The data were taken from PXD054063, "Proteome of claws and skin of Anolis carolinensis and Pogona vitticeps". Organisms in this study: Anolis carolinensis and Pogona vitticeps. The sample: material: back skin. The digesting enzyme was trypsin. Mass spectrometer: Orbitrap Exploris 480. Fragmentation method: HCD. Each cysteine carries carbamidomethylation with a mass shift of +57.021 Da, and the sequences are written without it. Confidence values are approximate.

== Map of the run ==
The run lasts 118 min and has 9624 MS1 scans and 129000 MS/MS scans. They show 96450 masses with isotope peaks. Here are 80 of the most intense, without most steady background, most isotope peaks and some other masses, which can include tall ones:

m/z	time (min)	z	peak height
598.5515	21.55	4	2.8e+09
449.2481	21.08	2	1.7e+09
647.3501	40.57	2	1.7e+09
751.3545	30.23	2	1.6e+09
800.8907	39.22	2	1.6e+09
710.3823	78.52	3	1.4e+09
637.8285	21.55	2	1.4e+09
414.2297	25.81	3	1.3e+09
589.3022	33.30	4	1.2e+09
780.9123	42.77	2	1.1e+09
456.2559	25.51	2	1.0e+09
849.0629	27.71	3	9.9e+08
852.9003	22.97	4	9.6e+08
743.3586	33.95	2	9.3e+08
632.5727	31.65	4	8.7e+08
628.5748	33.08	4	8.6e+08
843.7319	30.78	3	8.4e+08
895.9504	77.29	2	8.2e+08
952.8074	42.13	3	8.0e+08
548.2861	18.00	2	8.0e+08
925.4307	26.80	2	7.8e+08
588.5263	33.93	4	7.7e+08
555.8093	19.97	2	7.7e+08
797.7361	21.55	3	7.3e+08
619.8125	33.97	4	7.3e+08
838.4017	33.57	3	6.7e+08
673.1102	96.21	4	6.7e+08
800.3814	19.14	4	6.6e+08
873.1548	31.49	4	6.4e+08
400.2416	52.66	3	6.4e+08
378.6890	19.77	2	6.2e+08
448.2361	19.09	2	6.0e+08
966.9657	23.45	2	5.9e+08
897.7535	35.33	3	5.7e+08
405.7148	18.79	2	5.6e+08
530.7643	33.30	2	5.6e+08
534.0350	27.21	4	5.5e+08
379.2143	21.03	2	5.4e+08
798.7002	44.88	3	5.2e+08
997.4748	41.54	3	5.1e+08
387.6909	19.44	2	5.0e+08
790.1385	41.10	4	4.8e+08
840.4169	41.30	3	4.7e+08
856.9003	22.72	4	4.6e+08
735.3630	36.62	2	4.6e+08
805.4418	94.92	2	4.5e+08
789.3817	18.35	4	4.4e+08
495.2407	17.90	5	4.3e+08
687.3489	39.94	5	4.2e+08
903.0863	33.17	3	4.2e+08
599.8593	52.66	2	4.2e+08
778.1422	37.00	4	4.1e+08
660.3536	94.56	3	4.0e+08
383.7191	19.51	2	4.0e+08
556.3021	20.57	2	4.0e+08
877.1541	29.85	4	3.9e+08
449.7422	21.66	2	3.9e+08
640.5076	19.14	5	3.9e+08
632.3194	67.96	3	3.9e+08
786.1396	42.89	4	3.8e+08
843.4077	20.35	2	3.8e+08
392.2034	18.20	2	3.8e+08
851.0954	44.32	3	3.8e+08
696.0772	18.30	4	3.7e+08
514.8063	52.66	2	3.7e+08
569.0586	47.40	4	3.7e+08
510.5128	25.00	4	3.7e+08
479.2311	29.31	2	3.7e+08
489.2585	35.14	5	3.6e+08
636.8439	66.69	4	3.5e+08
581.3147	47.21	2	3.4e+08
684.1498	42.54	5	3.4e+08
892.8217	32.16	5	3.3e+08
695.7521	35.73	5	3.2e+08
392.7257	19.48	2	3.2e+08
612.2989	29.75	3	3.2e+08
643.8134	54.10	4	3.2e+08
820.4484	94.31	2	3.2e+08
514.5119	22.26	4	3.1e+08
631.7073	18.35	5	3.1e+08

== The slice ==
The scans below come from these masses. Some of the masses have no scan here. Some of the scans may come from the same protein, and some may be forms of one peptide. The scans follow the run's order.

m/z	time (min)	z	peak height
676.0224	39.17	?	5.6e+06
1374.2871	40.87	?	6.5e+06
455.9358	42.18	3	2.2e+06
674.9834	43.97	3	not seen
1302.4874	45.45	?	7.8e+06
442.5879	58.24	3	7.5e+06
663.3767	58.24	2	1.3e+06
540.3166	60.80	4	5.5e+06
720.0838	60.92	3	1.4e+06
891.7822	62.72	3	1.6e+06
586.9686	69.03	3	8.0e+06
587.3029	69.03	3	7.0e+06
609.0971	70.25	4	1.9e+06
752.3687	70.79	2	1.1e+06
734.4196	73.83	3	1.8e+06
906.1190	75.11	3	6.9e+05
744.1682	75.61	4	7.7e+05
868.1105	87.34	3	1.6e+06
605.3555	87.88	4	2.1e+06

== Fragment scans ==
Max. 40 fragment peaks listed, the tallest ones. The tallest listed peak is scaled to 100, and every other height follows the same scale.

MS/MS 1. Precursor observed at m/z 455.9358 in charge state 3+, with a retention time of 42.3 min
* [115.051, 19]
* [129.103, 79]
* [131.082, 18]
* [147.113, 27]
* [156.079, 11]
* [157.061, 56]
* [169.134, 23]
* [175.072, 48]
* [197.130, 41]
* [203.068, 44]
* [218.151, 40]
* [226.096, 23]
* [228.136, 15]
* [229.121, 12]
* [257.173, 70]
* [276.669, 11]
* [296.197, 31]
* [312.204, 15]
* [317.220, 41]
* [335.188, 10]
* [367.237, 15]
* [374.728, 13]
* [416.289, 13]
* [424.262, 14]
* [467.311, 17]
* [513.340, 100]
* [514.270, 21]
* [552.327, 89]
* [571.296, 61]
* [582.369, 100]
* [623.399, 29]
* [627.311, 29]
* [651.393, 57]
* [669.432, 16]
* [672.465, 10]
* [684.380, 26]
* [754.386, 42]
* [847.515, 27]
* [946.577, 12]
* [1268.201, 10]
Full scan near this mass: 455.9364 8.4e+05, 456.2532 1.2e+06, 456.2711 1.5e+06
Top hit: SDPRQLGVPVVAK (0.99)
Protein: Titin (TTN, A0ABM5EUM0)
Ion assignments: 147.11: y(1), 218.15: y(2), 317.22: y(3), 416.29: y(4), 513.34: y(5), 257.17: y(5)(2+), 669.43: y(7), 582.37: y(11)(2+), 203.07: b(2), 754.39: b(7), 129.10: y(1)-H2O, 175.07: a(2), 169.13: int VP-CO, 197.13: int VP, 296.20: int VPV, 367.24: int LGVP, 552.33: int PRQLG, 651.39: int PRQLGV

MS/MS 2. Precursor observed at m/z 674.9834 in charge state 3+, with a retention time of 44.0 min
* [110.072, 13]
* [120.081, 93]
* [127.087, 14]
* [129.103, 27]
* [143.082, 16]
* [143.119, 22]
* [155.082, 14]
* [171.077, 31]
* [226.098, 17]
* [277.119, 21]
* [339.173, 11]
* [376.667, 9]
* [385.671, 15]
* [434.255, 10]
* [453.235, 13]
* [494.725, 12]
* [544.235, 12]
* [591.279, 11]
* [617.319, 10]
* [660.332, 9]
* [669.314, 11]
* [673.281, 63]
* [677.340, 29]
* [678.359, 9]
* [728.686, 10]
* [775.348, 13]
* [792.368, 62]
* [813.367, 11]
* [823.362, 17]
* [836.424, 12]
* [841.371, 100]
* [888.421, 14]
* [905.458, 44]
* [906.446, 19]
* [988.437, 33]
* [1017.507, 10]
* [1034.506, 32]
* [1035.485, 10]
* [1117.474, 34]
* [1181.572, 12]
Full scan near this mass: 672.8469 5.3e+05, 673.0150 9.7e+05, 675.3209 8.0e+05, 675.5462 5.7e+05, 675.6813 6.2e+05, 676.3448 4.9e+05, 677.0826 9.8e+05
Top hit: EREEEPAFEIDNEMRK with an M+1 precursor (0.99)
Protein: Titin (TTN, A0ABM5EUM0)
Ion assignments: 434.26: y(3), 677.34: y(5), 339.17: y(5)(2+), 792.37: y(6), 905.46: y(7), 453.24: y(7)(2+), 1034.51: y(8), 1181.57: y(9), 591.28: y(9)(2+), 544.24: b(4), 673.28: b(5), 385.67: b(6)(2+), 841.37: b(7), 988.44: b(8), 494.73: b(8)(2+), 1117.47: b(9), 129.10: y(1)-H2O, 775.35: y(6)-NH3, 888.42: y(7)-NH3, 376.67: b(6)-H2O(2+), 823.36: b(7)-H2O, 277.12: int FE, 120.08: Imm-F

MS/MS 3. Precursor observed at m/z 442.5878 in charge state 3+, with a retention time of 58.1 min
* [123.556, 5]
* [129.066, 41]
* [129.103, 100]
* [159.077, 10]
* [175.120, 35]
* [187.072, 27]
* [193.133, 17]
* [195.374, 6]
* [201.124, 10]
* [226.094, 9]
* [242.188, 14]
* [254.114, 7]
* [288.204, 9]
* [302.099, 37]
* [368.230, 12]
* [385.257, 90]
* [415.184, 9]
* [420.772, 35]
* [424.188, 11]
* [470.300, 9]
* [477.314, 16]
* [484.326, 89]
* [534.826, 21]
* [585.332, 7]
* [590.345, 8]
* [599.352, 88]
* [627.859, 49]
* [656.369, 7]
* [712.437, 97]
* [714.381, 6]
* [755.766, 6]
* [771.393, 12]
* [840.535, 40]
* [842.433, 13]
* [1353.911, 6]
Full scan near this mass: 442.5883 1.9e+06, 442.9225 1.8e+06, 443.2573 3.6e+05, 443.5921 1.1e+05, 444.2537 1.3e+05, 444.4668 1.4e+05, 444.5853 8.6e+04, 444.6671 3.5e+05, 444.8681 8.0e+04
Top hit: AGEDLKIDVPIR (0.99)
Protein: Titin (TTN, A0ABM5EUM0)
Ion assignments: 175.12: y(1), 288.20: y(2), 385.26: y(3), 193.13: y(3)(2+), 484.33: y(4), 599.35: y(5), 712.44: y(6), 840.54: y(7), 420.77: y(7)(2+), 477.31: y(8)(2+), 534.83: y(9)(2+), 627.86: y(11)(2+), 129.07: b(2), 842.43: b(8), 368.23: y(3)-NH3, 590.35: y(10)-H2O(2+), 159.08: int GE-CO, 187.07: int GE, 242.19: int LK, 302.10: int GED, 415.18: int GEDL, 470.30: int DLKI

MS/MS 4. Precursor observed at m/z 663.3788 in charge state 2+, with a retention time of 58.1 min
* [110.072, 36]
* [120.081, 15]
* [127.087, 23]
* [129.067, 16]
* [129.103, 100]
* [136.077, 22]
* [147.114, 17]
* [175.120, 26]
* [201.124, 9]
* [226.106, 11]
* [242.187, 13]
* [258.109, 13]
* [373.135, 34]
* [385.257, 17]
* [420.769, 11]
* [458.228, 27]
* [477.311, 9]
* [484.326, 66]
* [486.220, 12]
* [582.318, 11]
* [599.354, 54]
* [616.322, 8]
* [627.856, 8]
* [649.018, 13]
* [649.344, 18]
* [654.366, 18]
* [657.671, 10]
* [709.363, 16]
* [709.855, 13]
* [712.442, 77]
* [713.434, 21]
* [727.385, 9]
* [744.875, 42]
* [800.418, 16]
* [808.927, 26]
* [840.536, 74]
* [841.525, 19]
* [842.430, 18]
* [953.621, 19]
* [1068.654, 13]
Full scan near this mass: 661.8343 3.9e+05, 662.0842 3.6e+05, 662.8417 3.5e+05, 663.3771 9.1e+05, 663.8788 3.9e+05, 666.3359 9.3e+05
The same neutral mass as scan 3, at another charge and at about the same time. Recurring here: that scan's y(3), y(4), y(5), y(6), y(7), y(7)(2+), y(8)(2+) and y(11)(2+).
Top hit: AGEDLKIDVPIR (0.99)
Protein: Titin (TTN, A0ABM5EUM0)
Ion assignments: 175.12: y(1), 385.26: y(3), 484.33: y(4), 599.35: y(5), 712.44: y(6), 840.54: y(7), 420.77: y(7)(2+), 953.62: y(8), 477.31: y(8)(2+), 1068.65: y(9), 627.86: y(11)(2+), 129.07: b(2), 258.11: b(3), 373.14: b(4), 486.22: b(5), 842.43: b(8), 582.32: y(5)-NH3, 458.23: a(5), 654.37: precursor-H2O(2+), 242.19: int LK

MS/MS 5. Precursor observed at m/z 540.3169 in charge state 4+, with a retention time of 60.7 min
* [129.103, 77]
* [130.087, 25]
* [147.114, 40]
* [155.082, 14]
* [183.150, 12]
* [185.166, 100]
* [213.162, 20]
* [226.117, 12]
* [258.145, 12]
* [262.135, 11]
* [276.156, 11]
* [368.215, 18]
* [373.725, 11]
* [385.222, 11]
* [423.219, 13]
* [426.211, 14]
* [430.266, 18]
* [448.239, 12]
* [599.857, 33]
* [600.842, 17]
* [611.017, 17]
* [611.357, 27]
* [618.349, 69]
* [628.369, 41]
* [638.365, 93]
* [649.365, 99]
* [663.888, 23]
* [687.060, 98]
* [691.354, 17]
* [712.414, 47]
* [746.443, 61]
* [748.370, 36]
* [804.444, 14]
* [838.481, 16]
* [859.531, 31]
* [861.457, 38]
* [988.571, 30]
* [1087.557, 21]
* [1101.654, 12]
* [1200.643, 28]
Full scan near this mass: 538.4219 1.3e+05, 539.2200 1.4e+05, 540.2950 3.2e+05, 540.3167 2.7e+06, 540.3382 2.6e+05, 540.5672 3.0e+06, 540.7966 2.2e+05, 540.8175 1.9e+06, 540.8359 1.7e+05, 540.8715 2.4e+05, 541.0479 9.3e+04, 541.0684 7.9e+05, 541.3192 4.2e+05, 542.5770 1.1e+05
Top hit: VLDRPGPPAGPLEIKGLTAEK (0.99)
Protein: Titin (TTN, A0ABM5EUM0)
Ion assignments: 147.11: y(1), 276.16: y(2), 448.24: y(4), 618.35: y(6), 746.44: y(7), 373.73: y(7)(2+), 859.53: y(8), 430.27: y(8)(2+), 988.57: y(9), 1101.65: y(10), 599.86: y(11)(2+), 628.37: y(12)(2+), 663.89: y(13)(2+), 712.41: y(14)(2+), 611.02: y(18)(3+), 649.37: y(19)(3+), 687.06: y(20)(3+), 213.16: b(2), 638.37: b(6), 368.22: b(7)(2+), 129.10: y(1)-H2O, 130.09: y(1)-NH3, 258.15: y(2)-H2O, 185.17: a(2), 155.08: int PG, 385.22: int LDR, 426.21: int DRPG, 611.36: y(18)(3+) 13C

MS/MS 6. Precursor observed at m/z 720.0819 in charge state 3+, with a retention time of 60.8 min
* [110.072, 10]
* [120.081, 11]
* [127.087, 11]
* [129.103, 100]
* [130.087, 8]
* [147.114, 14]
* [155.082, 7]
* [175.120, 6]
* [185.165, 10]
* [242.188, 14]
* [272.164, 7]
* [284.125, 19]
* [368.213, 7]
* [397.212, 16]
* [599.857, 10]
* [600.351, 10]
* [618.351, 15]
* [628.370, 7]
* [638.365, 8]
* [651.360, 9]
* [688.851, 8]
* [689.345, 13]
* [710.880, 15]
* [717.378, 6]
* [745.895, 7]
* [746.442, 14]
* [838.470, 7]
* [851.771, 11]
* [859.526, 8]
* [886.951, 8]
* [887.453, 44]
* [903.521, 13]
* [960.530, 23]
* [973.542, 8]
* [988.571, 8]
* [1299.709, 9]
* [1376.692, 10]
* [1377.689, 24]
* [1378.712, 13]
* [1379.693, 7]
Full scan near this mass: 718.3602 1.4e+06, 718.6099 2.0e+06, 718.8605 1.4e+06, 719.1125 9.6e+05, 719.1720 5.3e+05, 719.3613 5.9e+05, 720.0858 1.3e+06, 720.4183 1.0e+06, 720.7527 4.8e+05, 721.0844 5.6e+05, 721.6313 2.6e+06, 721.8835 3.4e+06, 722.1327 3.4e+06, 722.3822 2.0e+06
Same neutral mass as scan 5, in a different charge state and at about the same time. Shared peaks include scan 5's b(7)(2+), y(1), y(6), y(7), y(8), y(9), y(11)(2+) and y(12)(2+).
Top hit: VLDRPGPPAGPLEIKGLTAEK (0.99)
Protein: Titin (TTN, A0ABM5EUM0)
Ion assignments: 147.11: y(1), 618.35: y(6), 746.44: y(7), 859.53: y(8), 988.57: y(9), 599.86: y(11)(2+), 628.37: y(12)(2+), 973.54: y(19)(2+), 638.37: b(6), 368.21: b(7)(2+), 903.52: b(9), 960.53: b(10), 1299.71: b(13), 129.10: y(1)-H2O, 130.09: y(1)-NH3, 272.16: y(5)-H2O(2+), 185.17: a(2), 397.21: int GPLE

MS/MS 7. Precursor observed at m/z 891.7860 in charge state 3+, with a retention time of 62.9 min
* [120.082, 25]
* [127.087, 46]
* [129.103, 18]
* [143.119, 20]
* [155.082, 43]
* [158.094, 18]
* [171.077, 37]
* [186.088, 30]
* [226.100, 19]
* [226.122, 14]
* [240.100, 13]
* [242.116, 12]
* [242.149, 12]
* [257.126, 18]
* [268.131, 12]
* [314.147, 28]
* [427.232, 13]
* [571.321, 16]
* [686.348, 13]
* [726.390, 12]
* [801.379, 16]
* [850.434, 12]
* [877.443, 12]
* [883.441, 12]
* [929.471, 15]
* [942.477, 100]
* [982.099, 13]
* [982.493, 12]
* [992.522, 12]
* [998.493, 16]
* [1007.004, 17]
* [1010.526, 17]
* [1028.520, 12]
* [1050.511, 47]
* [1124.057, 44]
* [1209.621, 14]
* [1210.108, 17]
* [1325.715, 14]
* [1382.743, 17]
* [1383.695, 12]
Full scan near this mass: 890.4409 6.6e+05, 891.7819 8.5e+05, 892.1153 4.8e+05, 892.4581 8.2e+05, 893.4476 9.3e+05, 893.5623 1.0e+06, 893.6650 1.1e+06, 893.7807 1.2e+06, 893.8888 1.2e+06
Top hit: NAAGLFSEPSESTGPVTVKDDVEAPR (0.90)
Protein: Titin (TTN, A0ABM5EUM0)
Ion assignments: 571.32: y(5), 686.35: y(6), 801.38: y(7), 929.47: y(8), 1325.72: y(12), 1382.74: y(13), 850.43: y(16)(2+), 942.48: y(18)(2+), 1007.00: y(19)(2+), 1050.51: y(20)(2+), 1124.06: y(21)(2+), 186.09: b(2), 257.13: b(3), 314.15: b(4), 427.23: b(5), 1010.53: y(9)-H2O, 998.49: y(19)-NH3(2+), 240.10: b(3)-NH3, 158.09: a(2), 127.09: int GP-CO, 155.08: int GP, 242.15: int AGL, 120.08: Imm-F

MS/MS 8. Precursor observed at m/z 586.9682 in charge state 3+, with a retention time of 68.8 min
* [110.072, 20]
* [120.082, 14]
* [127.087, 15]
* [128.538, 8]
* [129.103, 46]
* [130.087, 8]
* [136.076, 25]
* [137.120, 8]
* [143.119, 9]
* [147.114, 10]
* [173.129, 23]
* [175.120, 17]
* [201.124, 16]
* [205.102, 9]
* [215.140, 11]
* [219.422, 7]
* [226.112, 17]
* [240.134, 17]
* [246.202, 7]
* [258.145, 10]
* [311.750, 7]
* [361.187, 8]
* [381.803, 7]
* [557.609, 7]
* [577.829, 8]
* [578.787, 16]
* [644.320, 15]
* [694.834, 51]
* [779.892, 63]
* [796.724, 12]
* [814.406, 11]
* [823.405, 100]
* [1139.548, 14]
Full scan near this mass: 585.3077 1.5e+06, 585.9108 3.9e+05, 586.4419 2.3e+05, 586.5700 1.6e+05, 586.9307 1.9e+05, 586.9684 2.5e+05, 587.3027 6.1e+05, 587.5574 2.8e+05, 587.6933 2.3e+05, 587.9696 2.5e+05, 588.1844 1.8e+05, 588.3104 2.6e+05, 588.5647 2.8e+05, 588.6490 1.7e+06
Top hit: ISGLTMGEEYTFRVR (0.99)
Protein: Titin (TTN, A0ABM5EUM0)
Ion assignments: 175.12: y(1), 578.79: y(9)(2+), 644.32: y(10)(2+), 694.83: y(11)(2+), 779.89: y(13)(2+), 823.41: y(14)(2+), 201.12: b(2), 258.15: b(3), 1139.55: y(9)-NH3, 814.41: y(14)-H2O(2+), 240.13: b(3)-H2O, 173.13: a(2), 215.14: int LT, 120.08: Imm-F, 136.08: Imm-Y

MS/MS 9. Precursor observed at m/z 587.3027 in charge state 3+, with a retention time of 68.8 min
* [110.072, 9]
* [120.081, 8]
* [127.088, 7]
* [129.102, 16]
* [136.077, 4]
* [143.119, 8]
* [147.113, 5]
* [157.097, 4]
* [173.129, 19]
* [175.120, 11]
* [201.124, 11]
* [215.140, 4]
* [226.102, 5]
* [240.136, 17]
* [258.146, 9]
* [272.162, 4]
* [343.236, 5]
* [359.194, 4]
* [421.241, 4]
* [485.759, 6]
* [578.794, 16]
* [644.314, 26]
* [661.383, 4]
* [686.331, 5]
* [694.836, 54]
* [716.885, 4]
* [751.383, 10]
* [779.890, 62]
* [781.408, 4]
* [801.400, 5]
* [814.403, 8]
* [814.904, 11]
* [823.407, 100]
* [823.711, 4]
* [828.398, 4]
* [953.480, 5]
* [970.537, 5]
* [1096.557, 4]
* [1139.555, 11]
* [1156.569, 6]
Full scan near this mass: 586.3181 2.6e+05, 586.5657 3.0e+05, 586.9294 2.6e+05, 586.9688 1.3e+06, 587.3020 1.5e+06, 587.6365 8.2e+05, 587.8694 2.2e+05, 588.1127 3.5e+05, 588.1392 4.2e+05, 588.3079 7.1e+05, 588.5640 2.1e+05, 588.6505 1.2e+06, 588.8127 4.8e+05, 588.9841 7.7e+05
Top hit: ISGLTMGEEYTFRVR with an M+1 precursor (0.99)
Protein: Titin (TTN, A0ABM5EUM0)
Ion assignments: 175.12: y(1), 421.24: y(6)(2+), 485.76: y(7)(2+), 1156.57: y(9), 578.79: y(9)(2+), 644.31: y(10)(2+), 694.84: y(11)(2+), 751.38: y(12)(2+), 779.89: y(13)(2+), 823.41: y(14)(2+), 201.12: b(2), 258.15: b(3), 661.38: y(5)-NH3, 953.48: y(7)-NH3, 1139.56: y(9)-NH3, 686.33: y(11)-NH3(2+), 814.40: y(14)-H2O(2+), 240.14: b(3)-H2O, 173.13: a(2), 215.14: int LT, 272.16: int GLT, 359.19: int SGLT, 120.08: Imm-F, 136.08: Imm-Y, 814.90: y(14)-H2O(2+) 13C

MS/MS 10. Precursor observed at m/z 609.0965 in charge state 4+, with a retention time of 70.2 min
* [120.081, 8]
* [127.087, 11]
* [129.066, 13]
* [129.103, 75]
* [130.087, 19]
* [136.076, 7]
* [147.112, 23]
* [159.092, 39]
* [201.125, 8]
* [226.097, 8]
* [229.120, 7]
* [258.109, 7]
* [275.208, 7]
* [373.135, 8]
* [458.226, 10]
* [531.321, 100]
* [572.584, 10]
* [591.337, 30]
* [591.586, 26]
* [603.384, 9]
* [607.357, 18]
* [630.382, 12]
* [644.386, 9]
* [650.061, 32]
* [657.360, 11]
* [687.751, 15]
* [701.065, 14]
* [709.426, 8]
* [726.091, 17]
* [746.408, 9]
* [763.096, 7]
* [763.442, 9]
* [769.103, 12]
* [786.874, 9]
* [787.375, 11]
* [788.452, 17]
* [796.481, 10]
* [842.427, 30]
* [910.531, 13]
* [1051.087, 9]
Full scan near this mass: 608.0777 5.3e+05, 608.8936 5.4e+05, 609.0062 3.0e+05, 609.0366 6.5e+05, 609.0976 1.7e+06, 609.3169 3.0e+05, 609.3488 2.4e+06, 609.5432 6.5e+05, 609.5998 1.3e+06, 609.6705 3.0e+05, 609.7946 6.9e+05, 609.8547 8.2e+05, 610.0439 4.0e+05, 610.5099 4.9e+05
Relative to scan 4, the neutral mass is about 1107.61 Da heavier. Recurring here: scan 4's b(2), b(3), b(4) and b(8).
Top hit: AGEDLKIDVPIRGRPIPSVSWK (0.90)
Protein: Titin (TTN, A0ABM5EUM0)
Ion assignments: 147.11: y(1), 796.48: y(14)(2+), 531.32: y(14)(3+), 910.53: y(16)(2+), 607.36: y(16)(3+), 650.06: y(17)(3+), 687.75: y(18)(3+), 726.09: y(19)(3+), 769.10: y(20)(3+), 591.34: y(21)(4+), 129.07: b(2), 258.11: b(3), 373.14: b(4), 842.43: b(8), 1051.09: b(20)(2+), 701.07: b(20)(3+), 763.10: b(21)(3+), 129.10: y(1)-H2O, 130.09: y(1)-NH3, 201.13: int DL-CO, 229.12: int DL, 159.09: Imm-W, 591.59: y(21)(4+) 13C

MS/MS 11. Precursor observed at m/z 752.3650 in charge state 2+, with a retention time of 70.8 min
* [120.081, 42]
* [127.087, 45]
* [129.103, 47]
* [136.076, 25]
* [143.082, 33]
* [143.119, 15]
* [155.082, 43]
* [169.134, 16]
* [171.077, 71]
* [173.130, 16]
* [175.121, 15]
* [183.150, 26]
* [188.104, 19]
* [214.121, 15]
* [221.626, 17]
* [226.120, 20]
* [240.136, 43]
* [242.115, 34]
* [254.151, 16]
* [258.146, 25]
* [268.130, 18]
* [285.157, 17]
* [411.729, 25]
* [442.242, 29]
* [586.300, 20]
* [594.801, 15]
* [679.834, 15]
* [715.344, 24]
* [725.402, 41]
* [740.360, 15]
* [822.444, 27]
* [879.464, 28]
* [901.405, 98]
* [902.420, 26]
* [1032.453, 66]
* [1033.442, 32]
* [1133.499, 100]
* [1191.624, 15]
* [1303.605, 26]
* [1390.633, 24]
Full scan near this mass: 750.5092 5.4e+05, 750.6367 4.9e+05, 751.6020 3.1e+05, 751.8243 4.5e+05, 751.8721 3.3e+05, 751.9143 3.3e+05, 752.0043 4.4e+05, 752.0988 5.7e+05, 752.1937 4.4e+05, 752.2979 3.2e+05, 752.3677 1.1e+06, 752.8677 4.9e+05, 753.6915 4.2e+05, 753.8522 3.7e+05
Top hit: ISGLTMGEEYTFR (0.99)
Protein: Titin (TTN, A0ABM5EUM0)
Ion assignments: 175.12: y(1), 586.30: y(4), 715.34: y(5), 901.41: y(7), 1032.45: y(8), 1133.50: y(9), 1303.61: y(11), 1390.63: y(12), 258.15: b(3), 240.14: b(3)-H2O, 173.13: a(2), 120.08: Imm-F, 136.08: Imm-Y

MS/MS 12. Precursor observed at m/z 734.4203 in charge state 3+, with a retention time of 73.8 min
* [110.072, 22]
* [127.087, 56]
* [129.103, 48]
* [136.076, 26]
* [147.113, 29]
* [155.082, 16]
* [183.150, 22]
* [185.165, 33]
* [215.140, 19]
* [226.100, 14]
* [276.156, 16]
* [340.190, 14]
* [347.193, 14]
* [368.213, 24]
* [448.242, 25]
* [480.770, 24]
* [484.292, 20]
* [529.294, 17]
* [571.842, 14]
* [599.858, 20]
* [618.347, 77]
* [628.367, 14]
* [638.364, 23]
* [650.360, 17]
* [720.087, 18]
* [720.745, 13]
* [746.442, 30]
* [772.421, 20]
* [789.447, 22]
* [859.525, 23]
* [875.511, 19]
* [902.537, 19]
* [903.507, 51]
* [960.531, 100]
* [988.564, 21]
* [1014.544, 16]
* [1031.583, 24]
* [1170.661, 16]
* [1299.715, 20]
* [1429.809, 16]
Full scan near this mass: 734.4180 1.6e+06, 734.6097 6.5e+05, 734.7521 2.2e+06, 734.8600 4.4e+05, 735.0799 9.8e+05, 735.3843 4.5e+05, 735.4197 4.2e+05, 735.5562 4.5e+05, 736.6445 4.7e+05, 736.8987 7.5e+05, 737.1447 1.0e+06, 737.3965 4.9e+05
Relative to scan 5, the neutral mass is about 43.00 Da heavier. Recurring here: that scan's b(6), b(7)(2+), y(1), y(2), y(4) and y(6). Shifted by that mass: scan 5's y(7) to 789.45, y(8) to 902.54, y(9) to 1031.58.
Top hit: VLDRPGPPAGPLEIK(+43.01)GLTAEK (0.90)
Protein: Titin (TTN, A0ABM5EUM0)
Ion assignments: 147.11: y(1), 276.16: y(2), 347.19: y(3), 448.24: y(4), 618.35: y(6), 789.45: y(7), 902.54: y(8), 1031.58: y(9), 484.29: b(4), 638.36: b(6), 368.21: b(7)(2+), 903.51: b(9), 960.53: b(10), 480.77: b(10)(2+), 529.29: b(11)(2+), 1170.66: b(12), 1299.72: b(13), 650.36: b(13)(2+), 129.10: y(1)-H2O, 772.42: y(7)-NH3, 1014.54: y(9)-NH3, 185.17: a(2), 875.51: a(9), 127.09: int PG-CO, 155.08: int PG, 215.14: int LT, 340.19: int PLE

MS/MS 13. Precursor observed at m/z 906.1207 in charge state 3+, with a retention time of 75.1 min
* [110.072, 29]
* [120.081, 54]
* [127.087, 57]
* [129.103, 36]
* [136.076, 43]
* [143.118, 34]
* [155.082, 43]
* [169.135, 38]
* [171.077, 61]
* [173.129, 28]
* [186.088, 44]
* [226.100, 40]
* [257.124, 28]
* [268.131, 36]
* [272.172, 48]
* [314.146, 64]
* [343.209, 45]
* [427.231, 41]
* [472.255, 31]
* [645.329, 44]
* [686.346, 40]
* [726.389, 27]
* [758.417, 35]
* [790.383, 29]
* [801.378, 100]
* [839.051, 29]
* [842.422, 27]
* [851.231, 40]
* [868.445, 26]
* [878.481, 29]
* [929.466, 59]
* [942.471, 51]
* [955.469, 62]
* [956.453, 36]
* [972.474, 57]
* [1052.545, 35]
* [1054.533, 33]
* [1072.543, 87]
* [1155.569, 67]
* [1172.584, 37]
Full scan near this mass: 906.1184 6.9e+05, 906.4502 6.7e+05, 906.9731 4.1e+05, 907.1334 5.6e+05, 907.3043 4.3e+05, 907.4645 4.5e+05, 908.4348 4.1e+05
Top hit: NAAGLFSEPSESTGPVTVK(+43.01)DDVEAPR (0.40)
Protein: Titin (TTN, A0ABM5EUM0), if the peptide is right
Ion assignments: 272.17: y(2), 343.21: y(3), 472.26: y(4), 686.35: y(6), 801.38: y(7), 972.47: y(8), 1172.58: y(10), 186.09: b(2), 257.12: b(3), 314.15: b(4), 427.23: b(5), 790.38: b(8), 1155.57: y(10)-NH3, 955.47: y(18)-NH3(2+), 956.45: b(10)-H2O, 127.09: int GP-CO, 155.08: int GP, 120.08: Imm-F

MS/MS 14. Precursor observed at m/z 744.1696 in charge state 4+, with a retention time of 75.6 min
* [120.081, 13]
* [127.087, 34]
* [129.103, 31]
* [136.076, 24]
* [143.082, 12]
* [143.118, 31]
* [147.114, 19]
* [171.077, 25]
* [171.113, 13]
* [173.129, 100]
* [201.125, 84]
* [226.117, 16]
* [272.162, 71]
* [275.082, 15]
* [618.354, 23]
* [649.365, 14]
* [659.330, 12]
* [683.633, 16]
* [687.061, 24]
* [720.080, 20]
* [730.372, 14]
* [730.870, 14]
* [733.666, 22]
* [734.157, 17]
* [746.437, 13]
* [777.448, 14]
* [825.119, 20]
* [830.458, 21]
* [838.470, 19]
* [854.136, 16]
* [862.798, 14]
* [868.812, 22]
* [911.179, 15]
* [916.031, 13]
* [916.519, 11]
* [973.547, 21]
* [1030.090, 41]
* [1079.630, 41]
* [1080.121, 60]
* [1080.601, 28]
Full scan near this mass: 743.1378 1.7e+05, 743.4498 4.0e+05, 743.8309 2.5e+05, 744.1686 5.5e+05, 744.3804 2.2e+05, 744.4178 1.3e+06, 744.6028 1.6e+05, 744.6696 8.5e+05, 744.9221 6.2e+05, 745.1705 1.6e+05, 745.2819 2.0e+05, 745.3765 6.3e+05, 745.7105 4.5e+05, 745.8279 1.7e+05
Top hit: SLAVNCK(+43.01)VLDRPGPPAGPLEIKGLTAEK (0.35)
Protein: Titin (TTN, A0ABM5EUM0), if the peptide is right
Ion assignments: 147.11: y(1), 618.35: y(6), 746.44: y(7), 916.03: y(18)(2+), 973.55: y(19)(2+), 649.37: y(19)(3+), 1030.09: y(20)(2+), 687.06: y(20)(3+), 1079.63: y(21)(2+), 720.08: y(21)(3+), 830.46: y(23)(3+), 201.13: b(2), 272.16: b(3), 129.10: y(1)-H2O, 173.13: a(2), 143.12: int AV-CO, 171.11: int AV, 275.08: int NC

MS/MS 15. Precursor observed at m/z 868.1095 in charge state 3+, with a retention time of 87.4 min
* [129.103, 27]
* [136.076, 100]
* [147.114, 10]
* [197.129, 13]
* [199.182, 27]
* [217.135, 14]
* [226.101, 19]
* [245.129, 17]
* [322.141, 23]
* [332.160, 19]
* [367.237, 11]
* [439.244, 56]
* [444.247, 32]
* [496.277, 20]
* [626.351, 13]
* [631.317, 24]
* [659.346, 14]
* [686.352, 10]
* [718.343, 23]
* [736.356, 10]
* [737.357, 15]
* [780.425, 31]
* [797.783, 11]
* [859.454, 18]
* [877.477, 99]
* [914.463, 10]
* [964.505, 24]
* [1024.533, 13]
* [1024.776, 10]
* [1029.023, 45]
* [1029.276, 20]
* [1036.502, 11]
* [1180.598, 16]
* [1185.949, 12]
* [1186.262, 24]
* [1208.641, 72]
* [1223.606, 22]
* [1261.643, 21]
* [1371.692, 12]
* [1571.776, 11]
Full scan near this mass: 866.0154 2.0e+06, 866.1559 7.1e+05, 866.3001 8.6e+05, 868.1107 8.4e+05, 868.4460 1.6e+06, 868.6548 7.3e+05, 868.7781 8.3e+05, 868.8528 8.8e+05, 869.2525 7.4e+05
Top hit: SAYIETAPVVAEYPFSPPGPPSTPK (0.90)
Protein: Titin (TTN, A0ABM5EUM0)
Ion assignments: 147.11: y(1), 626.35: y(6), 780.43: y(8), 877.48: y(9), 439.24: y(9)(2+), 964.51: y(10), 1208.64: y(12), 1371.69: y(13), 686.35: y(13)(2+), 1571.78: y(15), 322.14: b(3), 736.36: b(7), 129.10: y(1)-H2O, 718.34: b(7)-H2O, 914.46: b(9)-H2O, 197.13: int PV, 217.14: int PF-CO, 245.13: int PF, 332.16: int PFS, 367.24: int APVV, 496.28: int PVVAE, 659.35: int PVVAEY, 136.08: Imm-Y

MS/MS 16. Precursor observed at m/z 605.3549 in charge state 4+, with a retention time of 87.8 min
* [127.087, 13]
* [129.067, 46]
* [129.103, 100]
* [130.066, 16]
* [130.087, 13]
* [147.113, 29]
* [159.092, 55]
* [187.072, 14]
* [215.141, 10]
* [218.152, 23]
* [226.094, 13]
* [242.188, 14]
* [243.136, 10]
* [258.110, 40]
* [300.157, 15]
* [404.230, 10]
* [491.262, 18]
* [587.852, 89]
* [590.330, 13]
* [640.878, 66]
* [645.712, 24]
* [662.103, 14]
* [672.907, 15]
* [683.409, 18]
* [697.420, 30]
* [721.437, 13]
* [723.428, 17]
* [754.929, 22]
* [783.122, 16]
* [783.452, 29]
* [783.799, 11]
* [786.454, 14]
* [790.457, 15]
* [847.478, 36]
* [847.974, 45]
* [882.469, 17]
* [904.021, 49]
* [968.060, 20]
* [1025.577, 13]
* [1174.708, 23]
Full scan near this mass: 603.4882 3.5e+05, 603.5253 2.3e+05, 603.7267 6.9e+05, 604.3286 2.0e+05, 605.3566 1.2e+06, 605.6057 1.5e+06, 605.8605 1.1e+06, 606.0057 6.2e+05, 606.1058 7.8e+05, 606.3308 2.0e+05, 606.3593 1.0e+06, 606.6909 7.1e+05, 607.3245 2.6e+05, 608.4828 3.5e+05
Top hit: AGEILKINADIAGRPLPVVSWAK (0.99)
Protein: Titin (TTN, A0ABM5EUM0)
Ion assignments: 147.11: y(1), 218.15: y(2), 404.23: y(3), 491.26: y(4), 590.33: y(5), 786.45: y(7), 640.88: y(12)(2+), 697.42: y(13)(2+), 754.93: y(14)(2+), 790.46: y(15)(2+), 847.48: y(16)(2+), 904.02: y(17)(2+), 968.06: y(18)(2+), 645.71: y(18)(3+), 683.41: y(19)(3+), 783.12: y(22)(3+), 129.07: b(2), 258.11: b(3), 1025.58: b(10), 129.10: y(1)-H2O, 130.09: y(1)-NH3, 187.07: int GE, 215.14: int EI-CO, 242.19: int LK, 243.14: int EI, 300.16: int GEI, 159.09: Imm-W, 783.45: y(22)(3+) 13C, 847.97: y(16)(2+) 13C

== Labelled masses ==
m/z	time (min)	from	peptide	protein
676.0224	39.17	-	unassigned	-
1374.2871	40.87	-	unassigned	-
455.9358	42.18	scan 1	SDPRQLGVPVVAK	TTN
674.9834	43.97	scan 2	EREEEPAFEIDNEMRK with an M+1 precursor	TTN
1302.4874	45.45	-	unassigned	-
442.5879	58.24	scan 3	AGEDLKIDVPIR	TTN
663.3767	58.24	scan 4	AGEDLKIDVPIR	TTN
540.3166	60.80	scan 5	VLDRPGPPAGPLEIKGLTAEK	TTN
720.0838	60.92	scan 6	VLDRPGPPAGPLEIKGLTAEK	TTN
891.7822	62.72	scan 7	NAAGLFSEPSESTGPVTVKDDVEAPR	TTN
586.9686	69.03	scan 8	ISGLTMGEEYTFRVR	TTN
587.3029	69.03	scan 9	ISGLTMGEEYTFRVR with an M+1 precursor	TTN
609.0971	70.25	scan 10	AGEDLKIDVPIRGRPIPSVSWK	TTN
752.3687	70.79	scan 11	ISGLTMGEEYTFR	TTN
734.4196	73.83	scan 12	VLDRPGPPAGPLEIK(+43.01)GLTAEK	TTN
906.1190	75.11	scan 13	NAAGLFSEPSESTGPVTVK(+43.01)DDVEAPR (only a guess)	TTN, if the peptide is right
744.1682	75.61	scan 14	SLAVNCK(+43.01)VLDRPGPPAGPLEIKGLTAEK (only a guess)	TTN, if the peptide is right
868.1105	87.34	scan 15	SAYIETAPVVAEYPFSPPGPPSTPK	TTN
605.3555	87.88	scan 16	AGEILKINADIAGRPLPVVSWAK	TTN

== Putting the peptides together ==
- Scans 1, 2, 3, 4, 5, 6, 7, 8, 9, 10, 11, 12, 15 and 16: 10 peptides of Titin (TTN, A0ABM5EUM0). These scans cover residues 27428-27442, 27450-27462, 27481-27502, 27643-27667, 27836-27861, 27876-27898, 27952-27972 and 28252-28267 of its 35318 residues. Scans 13 and 14 may belong here too.